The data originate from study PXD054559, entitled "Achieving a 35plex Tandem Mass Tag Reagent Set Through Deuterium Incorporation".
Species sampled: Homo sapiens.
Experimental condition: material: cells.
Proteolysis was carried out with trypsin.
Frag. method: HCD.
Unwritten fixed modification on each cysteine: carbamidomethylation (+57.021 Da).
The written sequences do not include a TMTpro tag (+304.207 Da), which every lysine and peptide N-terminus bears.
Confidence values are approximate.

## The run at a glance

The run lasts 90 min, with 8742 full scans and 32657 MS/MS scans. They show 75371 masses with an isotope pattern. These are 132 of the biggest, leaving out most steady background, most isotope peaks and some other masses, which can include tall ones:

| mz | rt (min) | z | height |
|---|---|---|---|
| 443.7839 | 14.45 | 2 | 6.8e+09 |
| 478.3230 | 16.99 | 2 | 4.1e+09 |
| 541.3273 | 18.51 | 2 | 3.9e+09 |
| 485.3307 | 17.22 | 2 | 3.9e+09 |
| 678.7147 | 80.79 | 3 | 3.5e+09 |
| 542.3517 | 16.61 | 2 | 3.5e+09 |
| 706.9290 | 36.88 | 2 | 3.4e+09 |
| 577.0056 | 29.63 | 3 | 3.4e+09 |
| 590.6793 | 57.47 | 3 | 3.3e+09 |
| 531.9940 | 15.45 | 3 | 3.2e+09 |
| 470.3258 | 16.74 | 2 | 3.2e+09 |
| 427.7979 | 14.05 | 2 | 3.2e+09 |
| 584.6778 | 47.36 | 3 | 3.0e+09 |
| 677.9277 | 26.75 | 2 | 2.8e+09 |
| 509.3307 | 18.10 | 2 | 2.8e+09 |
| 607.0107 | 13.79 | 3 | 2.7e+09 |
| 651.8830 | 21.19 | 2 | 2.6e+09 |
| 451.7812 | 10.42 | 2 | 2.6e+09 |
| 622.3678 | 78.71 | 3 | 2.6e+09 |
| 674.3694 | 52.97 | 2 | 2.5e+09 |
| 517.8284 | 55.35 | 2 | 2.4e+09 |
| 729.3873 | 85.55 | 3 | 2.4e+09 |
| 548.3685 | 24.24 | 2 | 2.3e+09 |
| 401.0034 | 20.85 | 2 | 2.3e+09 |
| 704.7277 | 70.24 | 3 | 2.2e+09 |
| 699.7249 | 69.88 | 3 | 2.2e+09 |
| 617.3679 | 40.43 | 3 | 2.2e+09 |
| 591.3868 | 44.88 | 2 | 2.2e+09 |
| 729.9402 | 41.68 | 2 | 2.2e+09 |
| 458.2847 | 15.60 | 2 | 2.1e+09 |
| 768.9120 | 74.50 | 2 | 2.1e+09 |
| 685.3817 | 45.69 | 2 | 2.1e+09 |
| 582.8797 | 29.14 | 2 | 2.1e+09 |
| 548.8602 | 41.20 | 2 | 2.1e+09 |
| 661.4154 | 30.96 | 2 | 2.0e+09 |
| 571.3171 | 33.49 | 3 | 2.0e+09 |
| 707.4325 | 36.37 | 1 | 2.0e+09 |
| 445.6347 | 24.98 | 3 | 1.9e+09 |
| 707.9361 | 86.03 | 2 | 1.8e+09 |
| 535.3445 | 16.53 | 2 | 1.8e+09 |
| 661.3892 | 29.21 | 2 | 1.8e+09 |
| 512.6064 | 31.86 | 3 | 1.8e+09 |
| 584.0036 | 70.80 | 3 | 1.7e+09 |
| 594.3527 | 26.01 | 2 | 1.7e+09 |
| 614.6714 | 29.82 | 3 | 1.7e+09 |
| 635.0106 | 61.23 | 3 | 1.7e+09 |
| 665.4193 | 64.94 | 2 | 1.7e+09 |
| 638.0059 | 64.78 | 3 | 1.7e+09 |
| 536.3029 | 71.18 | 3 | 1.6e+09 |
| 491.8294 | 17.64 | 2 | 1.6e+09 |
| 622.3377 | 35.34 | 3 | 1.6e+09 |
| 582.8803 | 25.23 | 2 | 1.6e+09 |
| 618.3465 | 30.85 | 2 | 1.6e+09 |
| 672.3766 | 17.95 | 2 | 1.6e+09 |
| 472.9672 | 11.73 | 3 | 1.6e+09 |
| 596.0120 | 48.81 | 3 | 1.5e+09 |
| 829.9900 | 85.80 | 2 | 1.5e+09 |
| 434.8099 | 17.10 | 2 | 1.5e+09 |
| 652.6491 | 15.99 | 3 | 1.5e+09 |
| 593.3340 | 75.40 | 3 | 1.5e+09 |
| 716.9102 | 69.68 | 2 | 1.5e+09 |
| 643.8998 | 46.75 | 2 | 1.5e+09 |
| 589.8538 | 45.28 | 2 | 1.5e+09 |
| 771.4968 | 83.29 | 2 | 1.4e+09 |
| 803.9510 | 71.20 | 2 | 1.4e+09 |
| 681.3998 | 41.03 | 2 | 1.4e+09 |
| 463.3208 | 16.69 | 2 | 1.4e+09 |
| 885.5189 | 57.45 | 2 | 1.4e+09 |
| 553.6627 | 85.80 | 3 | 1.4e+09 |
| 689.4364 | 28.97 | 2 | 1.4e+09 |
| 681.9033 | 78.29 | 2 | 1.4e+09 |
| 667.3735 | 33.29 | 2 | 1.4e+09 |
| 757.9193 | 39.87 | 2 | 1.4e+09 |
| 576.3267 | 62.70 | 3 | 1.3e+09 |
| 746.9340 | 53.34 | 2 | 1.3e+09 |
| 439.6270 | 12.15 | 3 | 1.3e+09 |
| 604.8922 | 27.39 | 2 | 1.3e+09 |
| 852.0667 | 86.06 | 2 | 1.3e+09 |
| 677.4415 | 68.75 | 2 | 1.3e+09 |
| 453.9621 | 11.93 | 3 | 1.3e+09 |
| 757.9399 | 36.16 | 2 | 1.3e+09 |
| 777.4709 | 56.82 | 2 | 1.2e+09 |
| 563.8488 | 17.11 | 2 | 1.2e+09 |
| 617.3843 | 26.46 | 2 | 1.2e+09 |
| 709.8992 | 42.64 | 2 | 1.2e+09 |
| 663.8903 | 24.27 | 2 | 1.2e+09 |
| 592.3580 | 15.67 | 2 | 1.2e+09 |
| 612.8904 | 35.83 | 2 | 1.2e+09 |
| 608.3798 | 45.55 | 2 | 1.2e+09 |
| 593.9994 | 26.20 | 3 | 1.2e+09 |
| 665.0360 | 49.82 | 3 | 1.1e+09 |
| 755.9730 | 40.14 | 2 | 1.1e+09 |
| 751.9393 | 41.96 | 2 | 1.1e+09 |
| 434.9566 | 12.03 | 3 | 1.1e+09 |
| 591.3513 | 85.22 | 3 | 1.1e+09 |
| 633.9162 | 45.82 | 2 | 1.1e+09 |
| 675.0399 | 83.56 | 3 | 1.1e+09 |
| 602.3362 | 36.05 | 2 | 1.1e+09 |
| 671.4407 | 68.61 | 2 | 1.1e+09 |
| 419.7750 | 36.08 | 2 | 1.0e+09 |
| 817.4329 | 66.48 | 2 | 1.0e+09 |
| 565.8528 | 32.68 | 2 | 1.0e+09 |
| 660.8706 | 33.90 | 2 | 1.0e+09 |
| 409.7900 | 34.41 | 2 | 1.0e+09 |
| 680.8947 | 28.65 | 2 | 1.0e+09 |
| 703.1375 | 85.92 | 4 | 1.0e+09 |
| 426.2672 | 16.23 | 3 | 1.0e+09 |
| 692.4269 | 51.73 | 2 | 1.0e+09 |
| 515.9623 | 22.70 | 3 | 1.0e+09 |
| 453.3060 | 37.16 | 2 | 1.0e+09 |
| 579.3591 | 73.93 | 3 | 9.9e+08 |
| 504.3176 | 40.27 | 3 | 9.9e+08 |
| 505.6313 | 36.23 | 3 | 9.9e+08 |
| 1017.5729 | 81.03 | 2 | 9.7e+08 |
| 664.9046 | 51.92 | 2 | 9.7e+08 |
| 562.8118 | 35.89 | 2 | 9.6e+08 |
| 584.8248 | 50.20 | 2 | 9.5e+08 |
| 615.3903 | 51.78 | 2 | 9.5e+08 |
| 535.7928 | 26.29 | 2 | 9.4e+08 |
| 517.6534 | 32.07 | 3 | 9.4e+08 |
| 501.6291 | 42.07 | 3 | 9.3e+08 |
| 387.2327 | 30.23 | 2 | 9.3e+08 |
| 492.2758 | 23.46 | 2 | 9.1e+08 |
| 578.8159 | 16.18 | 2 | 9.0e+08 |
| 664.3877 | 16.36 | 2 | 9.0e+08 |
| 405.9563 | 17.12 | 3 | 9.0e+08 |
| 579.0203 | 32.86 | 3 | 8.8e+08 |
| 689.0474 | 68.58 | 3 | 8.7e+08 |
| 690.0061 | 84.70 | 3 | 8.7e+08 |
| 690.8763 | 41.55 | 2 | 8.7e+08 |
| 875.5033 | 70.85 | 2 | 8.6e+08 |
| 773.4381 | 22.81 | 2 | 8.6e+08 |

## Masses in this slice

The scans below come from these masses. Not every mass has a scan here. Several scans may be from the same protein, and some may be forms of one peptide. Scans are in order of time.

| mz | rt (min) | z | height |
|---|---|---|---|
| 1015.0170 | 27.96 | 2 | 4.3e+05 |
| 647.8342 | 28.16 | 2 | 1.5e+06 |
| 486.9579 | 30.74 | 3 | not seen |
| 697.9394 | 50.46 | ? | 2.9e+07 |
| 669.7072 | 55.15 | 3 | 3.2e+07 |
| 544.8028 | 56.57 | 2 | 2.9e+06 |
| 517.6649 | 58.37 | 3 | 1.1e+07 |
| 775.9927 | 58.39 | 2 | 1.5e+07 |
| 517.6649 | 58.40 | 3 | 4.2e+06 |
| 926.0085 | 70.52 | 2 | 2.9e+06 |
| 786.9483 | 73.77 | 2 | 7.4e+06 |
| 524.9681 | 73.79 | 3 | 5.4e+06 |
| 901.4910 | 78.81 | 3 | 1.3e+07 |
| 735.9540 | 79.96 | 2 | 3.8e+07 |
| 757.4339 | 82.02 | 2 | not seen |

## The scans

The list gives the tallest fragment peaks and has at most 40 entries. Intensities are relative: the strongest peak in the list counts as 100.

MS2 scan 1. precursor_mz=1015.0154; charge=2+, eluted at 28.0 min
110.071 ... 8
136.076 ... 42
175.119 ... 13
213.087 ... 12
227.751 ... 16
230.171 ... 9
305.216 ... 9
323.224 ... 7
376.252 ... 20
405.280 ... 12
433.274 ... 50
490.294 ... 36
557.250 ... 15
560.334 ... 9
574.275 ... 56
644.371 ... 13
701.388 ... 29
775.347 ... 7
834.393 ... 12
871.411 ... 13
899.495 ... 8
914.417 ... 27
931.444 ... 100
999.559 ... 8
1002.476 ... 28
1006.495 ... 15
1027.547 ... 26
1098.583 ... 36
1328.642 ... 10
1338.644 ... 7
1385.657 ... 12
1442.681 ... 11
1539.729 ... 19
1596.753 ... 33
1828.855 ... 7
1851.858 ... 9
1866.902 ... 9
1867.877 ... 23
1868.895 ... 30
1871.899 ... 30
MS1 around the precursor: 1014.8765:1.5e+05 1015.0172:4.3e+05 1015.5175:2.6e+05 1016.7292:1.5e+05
Peak labels: 175.119 y1 +R | 574.275 y5 | 834.393 y7 +PY | 931.444 y8 +P | 1002.476 y9 +A | 1328.642 y12 +PTQ | 1385.657 y13 +G | 1442.681 y14 +G | 1539.729 y15 +P | 1596.753 y16 +G | 433.274 b1 +Q | 490.294 b2 +G | 644.371 b4 +PG | 701.388 b5 +G | 899.495 b7 +PT | 1027.547 b8 +Q | 1098.583 b9 +A | 557.250 y5-NH3 | 914.417 y8-NH3 | 405.280 a1 | 999.559 a8 | 1006.495 p-NH3 2+ | 136.076 imm Y | 305.216 cleaved tag
ID: QGPGGPTQAPPYPGMNR
P(correct): 0.99
Protein: AT-rich interactive domain-containing protein 1B (ARID1B, Q8NFD5)

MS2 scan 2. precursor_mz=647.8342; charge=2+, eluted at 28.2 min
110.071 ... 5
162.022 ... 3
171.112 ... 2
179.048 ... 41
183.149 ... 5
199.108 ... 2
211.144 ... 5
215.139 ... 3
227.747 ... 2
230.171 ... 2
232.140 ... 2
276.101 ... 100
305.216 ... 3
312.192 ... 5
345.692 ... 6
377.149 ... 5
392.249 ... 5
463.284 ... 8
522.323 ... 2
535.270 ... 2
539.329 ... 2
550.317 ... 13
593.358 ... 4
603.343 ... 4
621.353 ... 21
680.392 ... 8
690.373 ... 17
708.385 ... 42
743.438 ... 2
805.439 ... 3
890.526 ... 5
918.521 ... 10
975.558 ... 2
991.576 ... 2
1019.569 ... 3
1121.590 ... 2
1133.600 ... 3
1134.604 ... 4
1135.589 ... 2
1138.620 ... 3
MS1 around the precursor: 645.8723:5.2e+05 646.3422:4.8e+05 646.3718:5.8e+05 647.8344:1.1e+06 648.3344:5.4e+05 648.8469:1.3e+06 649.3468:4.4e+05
Peak labels: 179.048 y1 +C | 276.101 y2 +P | 377.149 y3 +T | 392.249 b1 +S | 463.284 b2 +A | 550.317 b3 +S | 621.353 b4 +A | 708.385 b5 +S | 805.439 b6 +P | 918.521 b7 +L | 1019.569 b8 +T | 603.343 b4-H2O | 690.373 b5-H2O | 522.323 a3 | 593.358 a4 | 680.392 a5 | 890.526 a7 | 991.576 a8 | 171.112 int(TP-CO) | 183.149 int(PL-CO) | 199.108 int(TP) | 211.144 int(PL) | 215.139 int(LT) | 312.192 int(PLT) | 305.216 cleaved tag
ID: SASASPLTPC
P(correct): 0.99
Protein: MAP7 domain-containing protein 1 (MAP7D1, Q3KQU3)

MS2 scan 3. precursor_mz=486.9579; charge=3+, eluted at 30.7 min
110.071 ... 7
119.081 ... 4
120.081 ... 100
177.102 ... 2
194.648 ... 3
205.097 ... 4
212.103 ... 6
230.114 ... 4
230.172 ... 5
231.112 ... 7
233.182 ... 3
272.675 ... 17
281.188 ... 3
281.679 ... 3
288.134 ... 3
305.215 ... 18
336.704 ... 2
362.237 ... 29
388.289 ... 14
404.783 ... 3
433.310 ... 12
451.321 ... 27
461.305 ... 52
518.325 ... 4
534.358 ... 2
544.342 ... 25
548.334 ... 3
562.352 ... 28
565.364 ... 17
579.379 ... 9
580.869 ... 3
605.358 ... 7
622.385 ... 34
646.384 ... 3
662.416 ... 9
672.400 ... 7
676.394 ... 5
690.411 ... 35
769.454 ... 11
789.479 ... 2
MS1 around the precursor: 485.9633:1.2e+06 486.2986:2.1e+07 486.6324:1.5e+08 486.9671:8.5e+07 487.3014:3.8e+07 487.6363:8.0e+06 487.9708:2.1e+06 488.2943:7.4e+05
Peak labels: 451.321 y1 +K | 565.364 y2 +N | 622.385 y3 +G | 769.454 y4 +F | 362.237 b1 +G | 461.305 b2 +V | 562.352 b3 +T | 690.411 b4 +Q | 548.334 y2-NH3 | 605.358 y3-NH3 | 544.342 b3-H2O | 672.400 b4-H2O | 433.310 a2 | 534.358 a3 | 662.416 a4 | 177.102 int(FG-CO) | 205.097 int(FG) | 212.103 int(TQ-H2O) | 230.114 int(TQ) | 120.081 imm F | 305.215 cleaved tag
ID: GVTQFGNK
P(correct): 0.99
Protein: Cleavage and polyadenylation specificity factor subunit 5 (NUDT21, O43809)

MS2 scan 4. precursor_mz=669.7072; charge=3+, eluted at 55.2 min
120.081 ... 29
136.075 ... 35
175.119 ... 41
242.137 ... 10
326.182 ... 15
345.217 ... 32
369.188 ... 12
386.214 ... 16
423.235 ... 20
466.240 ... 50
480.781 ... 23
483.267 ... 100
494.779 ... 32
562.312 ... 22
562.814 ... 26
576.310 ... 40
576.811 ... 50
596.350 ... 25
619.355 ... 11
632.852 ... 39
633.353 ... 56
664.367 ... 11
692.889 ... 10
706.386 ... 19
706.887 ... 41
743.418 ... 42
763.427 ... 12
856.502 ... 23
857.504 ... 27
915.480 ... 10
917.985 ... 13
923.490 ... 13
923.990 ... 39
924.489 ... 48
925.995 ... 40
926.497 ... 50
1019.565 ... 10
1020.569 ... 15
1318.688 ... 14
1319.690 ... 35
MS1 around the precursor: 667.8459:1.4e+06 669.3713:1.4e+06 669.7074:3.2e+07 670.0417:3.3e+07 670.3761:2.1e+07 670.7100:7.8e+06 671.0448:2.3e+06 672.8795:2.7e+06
Peak labels: 175.119 y1 +R | 386.214 y3 +PN | 483.267 y4 +P | 242.137 y4 2+ | 596.350 y5 +L | 743.418 y6 +F | 856.502 y7 +L | 1019.565 y8 +Y | 1318.688 y11 +GNQ | 345.217 b3 2+ +RLD | 494.779 b6 2+ +GNQ | 576.310 b7 2+ +Y | 632.852 b8 2+ +L | 706.386 b9 2+ +F | 369.188 y3-NH3 | 466.240 y4-NH3 | 120.081 imm F | 136.075 imm Y | 576.811 b7 2+ iso1 | 633.353 b8 2+ iso1
ID: RLDGNQYLFLPPNR
P(correct): 0.99
Protein: NAD-dependent protein deacetylase sirtuin-1 (SIRT1, Q96EB6)

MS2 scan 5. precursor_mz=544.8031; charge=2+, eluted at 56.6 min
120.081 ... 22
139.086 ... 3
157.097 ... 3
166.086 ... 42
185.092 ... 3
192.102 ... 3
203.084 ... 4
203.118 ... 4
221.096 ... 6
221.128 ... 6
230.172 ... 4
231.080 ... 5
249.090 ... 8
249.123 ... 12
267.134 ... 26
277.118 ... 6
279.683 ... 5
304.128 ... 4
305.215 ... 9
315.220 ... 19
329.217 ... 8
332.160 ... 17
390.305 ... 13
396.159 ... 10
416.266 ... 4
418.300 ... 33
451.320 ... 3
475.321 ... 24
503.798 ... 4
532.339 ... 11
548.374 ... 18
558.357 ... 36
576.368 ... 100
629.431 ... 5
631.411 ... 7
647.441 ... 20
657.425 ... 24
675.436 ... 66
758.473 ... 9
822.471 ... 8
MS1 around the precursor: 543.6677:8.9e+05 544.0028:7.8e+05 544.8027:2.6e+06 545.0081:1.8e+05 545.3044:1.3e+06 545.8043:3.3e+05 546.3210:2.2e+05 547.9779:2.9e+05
Peak labels: 166.086 y1 +F | 267.134 y2 +T | 418.300 b1 +I | 475.321 b2 +G | 576.368 b3 +T | 675.436 b4 +V | 822.471 b5 +M[Oxidation] | 249.123 y2-H2O | 396.159 y3-H2O | 558.357 b3-H2O | 657.425 b4-H2O | 758.473 b5-CH4SO | 390.305 a1 | 548.374 a3 | 647.441 a4 | 221.096 int(M[Oxidation]T-CO) | 231.080 int(M[Oxidation]T-H2O) | 249.090 int(M[Oxidation]T) | 120.081 imm F | 305.215 cleaved tag
ID: IGTVM[Oxidation]TF
P(correct): 0.99
Protein: D-dopachrome decarboxylase (DDT, P30046)

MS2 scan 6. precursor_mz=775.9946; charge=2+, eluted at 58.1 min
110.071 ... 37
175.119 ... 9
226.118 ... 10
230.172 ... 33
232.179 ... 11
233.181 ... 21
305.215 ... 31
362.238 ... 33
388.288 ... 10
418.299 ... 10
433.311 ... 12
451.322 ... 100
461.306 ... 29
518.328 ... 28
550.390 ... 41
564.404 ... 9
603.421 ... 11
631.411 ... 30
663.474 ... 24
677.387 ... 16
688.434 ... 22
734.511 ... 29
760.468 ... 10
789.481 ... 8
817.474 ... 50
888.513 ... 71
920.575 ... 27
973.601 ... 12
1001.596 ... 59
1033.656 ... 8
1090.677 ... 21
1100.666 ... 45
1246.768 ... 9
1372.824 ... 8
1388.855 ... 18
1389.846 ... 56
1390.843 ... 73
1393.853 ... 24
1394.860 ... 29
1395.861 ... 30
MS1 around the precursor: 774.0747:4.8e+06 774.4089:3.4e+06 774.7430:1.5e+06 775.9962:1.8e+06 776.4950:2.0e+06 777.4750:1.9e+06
Peak labels: 451.322 y1 +K | 550.390 y2 +V | 663.474 y3 +L | 734.511 y4 +A | 920.575 y6 +GE | 1033.656 y7 +L | 1090.677 y8 +G | 362.238 b1 +G | 461.306 b2 +V | 518.328 b3 +G | 631.411 b4 +L | 688.434 b5 +G | 817.474 b6 +E | 888.513 b7 +A | 1001.596 b8 +L | 1100.666 b9 +V | 433.311 a2 | 789.481 a6 | 973.601 a8 | 305.215 cleaved tag
ID: GVGLGEALVK
P(correct): 0.99
Protein: RNA-binding protein 12B (RBM12B, Q8IXT5)

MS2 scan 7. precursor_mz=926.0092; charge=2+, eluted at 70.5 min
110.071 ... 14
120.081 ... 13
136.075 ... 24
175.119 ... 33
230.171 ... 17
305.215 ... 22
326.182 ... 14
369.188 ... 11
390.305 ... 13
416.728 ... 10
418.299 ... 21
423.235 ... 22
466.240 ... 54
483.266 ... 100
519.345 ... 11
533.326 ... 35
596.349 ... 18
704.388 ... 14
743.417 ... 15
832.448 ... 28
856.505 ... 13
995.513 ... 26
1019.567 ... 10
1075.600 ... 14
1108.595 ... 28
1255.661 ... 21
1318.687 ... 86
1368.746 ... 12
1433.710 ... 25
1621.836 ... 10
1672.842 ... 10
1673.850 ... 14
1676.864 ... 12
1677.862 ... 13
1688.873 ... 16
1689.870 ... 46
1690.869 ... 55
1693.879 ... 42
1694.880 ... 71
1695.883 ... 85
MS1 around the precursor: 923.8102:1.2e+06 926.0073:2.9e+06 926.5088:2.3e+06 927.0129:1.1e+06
Against scan 4, this peptide measures about 156.10 Da lighter. Shared peaks include that scan's y1, y4, y5, y6, y7, y8 and y11.
Peak labels: 175.119 y1 +R | 483.266 y4 +PPN | 596.349 y5 +L | 743.417 y6 +F | 856.505 y7 +L | 1019.567 y8 +Y | 1318.687 y11 +GNQ | 1433.710 y12 +D | 418.299 b1 +L | 533.326 b2 +D | 704.388 b4 +GN | 832.448 b5 +Q | 995.513 b6 +Y | 1108.595 b7 +L | 1255.661 b8 +F | 1368.746 b9 +L | 369.188 y3-NH3 | 466.240 y4-NH3 | 390.305 a1 | 120.081 imm F | 136.075 imm Y | 305.215 cleaved tag
ID: LDGNQYLFLPPNR
P(correct): 0.99
Protein: NAD-dependent protein deacetylase sirtuin-1 (SIRT1, Q96EB6)

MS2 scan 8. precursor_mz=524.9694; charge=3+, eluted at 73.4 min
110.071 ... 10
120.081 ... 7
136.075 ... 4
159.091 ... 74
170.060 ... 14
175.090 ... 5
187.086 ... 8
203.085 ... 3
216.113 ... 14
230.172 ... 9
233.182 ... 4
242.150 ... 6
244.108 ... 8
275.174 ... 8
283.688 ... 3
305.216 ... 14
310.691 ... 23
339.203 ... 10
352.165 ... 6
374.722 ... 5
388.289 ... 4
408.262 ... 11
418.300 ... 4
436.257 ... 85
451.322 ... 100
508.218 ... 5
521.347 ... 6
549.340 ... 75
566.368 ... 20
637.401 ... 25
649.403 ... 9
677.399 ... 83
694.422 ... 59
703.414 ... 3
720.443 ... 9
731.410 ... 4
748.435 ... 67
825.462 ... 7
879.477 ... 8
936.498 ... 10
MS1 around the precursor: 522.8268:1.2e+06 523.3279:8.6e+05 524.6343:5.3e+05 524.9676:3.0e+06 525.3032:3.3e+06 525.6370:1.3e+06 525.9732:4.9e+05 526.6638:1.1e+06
Peak labels: 451.322 y1 +K | 637.401 y2 +W | 694.422 y3 +G | 825.462 y4 +M | 436.257 b1 +M | 549.340 b2 +L | 677.399 b3 +Q | 748.435 b4 +A | 879.477 b5 +M | 936.498 b6 +G | 310.691 y2-NH3 2+ | 339.203 y3-NH3 2+ | 731.410 b4-NH3 | 408.262 a1 | 521.347 a2 | 649.403 a3 | 720.443 a4 | 175.090 int(AM-CO) | 203.085 int(AM) | 216.113 int(GW-CO) | 242.150 int(LQ) | 244.108 int(GW) | 159.091 imm W | 305.216 cleaved tag
ID: MLQAMGWK
P(correct): 0.99
Protein: RNA-binding protein 10 (RBM10, P98175)

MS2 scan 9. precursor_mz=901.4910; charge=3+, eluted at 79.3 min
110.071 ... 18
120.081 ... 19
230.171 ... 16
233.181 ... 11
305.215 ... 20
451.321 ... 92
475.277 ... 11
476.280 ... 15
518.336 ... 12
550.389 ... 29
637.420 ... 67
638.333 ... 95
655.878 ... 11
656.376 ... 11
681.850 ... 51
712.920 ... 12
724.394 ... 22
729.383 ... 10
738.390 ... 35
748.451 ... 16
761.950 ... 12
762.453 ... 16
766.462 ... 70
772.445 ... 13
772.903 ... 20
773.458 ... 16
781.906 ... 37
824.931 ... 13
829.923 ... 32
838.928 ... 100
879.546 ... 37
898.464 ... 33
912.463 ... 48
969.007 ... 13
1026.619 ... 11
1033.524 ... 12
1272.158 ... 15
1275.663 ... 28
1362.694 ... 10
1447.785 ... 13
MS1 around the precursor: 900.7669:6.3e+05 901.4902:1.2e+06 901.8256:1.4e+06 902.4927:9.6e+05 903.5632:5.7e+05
Peak labels: 451.321 y1 +K | 550.389 y2 +V | 637.420 y3 +S | 766.462 y4 +E | 879.546 y5 +I | 1026.619 y6 +F | 518.336 b2 +GR | 1275.663 b11 | 638.333 b11 2+ | 1362.694 b12 +S | 681.850 b12 2+ | 738.390 b13 2+ +L | 781.906 b14 2+ +S | 838.928 b15 2+ +N | 912.463 b16 2+ +F | 969.007 b17 2+ +I | 1033.524 b18 2+ +E | 748.451 y4-H2O | 729.383 b13-H2O 2+ | 772.903 b14-H2O 2+ | 829.923 b15-H2O 2+ | 120.081 imm F | 305.215 cleaved tag
ID: GRPGSGTSGVDSLSNFIESVK
P(correct): 0.99
Protein: RNA-binding protein 12B (RBM12B, Q8IXT5)

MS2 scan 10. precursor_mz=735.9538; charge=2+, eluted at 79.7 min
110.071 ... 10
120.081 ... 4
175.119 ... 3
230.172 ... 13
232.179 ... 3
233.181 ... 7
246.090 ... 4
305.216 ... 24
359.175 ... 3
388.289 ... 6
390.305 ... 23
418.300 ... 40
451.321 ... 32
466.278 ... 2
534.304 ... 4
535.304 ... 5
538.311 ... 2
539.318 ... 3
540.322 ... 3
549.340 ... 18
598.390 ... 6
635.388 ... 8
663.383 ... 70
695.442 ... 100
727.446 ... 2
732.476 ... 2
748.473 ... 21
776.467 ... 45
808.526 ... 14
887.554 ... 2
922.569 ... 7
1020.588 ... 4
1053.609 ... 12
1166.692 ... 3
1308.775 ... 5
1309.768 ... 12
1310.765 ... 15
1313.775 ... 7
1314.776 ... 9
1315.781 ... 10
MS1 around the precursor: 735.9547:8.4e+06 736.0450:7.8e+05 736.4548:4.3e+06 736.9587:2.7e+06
Peak labels: 451.321 y1 +K | 598.390 y2 +F | 695.442 y3 +P | 808.526 y4 +L | 922.569 y5 +N | 1053.609 y6 +M | 418.300 b1 +I | 549.340 b2 +M | 663.383 b3 +N | 776.467 b4 +L | 1020.588 b6 +PF | 390.305 a1 | 635.388 a3 | 748.473 a4 | 727.446 p-NH3 2+ | 246.090 int(MN) | 359.175 int(MNL) | 120.081 imm F | 305.216 cleaved tag
ID: IMNLPFK
P(correct): 0.99
Protein: RNA-binding protein 12B (RBM12B, Q8IXT5)

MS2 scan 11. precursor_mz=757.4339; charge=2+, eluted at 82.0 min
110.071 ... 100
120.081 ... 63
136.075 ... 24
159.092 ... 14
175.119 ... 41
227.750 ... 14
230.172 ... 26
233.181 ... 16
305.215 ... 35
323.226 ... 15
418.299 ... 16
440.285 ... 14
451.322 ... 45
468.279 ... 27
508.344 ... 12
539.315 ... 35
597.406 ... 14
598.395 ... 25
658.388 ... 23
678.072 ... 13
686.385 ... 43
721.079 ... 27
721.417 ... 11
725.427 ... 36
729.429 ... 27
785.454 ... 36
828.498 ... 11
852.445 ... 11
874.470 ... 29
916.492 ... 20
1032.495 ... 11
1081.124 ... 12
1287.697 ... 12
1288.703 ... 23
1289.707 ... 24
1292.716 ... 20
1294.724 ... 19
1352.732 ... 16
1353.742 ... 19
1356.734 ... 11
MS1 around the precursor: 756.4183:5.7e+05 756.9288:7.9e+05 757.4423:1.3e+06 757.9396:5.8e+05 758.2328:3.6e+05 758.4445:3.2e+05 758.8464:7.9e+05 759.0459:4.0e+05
Peak labels: 451.322 y1 +K | 598.395 y2 +F | 729.429 y3 +M | 828.498 y4 +V | 468.279 b1 +Y | 539.315 b2 +A | 686.385 b3 +F | 785.454 b4 +V | 916.492 b5 +M | 440.285 a1 | 658.388 a3 | 120.081 imm F | 136.075 imm Y | 305.215 cleaved tag
ID: YAFVMFK
P(correct): 0.90
Protein: RNA-binding protein 12B (RBM12B, Q8IXT5)

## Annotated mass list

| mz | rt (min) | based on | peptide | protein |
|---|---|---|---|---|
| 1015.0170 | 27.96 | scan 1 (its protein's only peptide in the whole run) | QGPGGPTQAPPYPGMNR | ARID1B (rests on one peptide) |
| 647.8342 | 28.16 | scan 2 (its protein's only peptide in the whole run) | SASASPLTPC | MAP7D1 (rests on one peptide) |
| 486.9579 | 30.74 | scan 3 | GVTQFGNK | NUDT21 |
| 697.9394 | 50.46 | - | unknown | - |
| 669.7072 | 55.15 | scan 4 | RLDGNQYLFLPPNR | SIRT1 |
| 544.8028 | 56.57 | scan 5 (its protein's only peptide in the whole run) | IGTVM[Oxidation]TF | DDT (rests on one peptide) |
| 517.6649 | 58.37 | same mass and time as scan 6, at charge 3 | GVGLGEALVK | RBM12B |
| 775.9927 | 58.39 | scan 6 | GVGLGEALVK | RBM12B |
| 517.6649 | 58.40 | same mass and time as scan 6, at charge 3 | GVGLGEALVK | RBM12B |
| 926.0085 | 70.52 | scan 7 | LDGNQYLFLPPNR | SIRT1 |
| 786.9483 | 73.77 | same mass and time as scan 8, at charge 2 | MLQAMGWK | RBM10 |
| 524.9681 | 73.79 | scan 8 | MLQAMGWK | RBM10 |
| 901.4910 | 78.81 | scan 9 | GRPGSGTSGVDSLSNFIESVK | RBM12B |
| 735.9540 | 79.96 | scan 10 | IMNLPFK | RBM12B |
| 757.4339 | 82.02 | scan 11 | YAFVMFK | RBM12B |

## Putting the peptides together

- Scans 4 and 7: 2 peptides of NAD-dependent protein deacetylase sirtuin-1 (SIRT1, Q96EB6). These scans cover residues 636-649 of its 747 residues.
- Scans 6, 9, 10 and 11: 4 peptides of RNA-binding protein 12B (RBM12B, Q8IXT5). These scans cover residues 94-114, 326-332, 438-447 and 929-935 of its 1001 residues.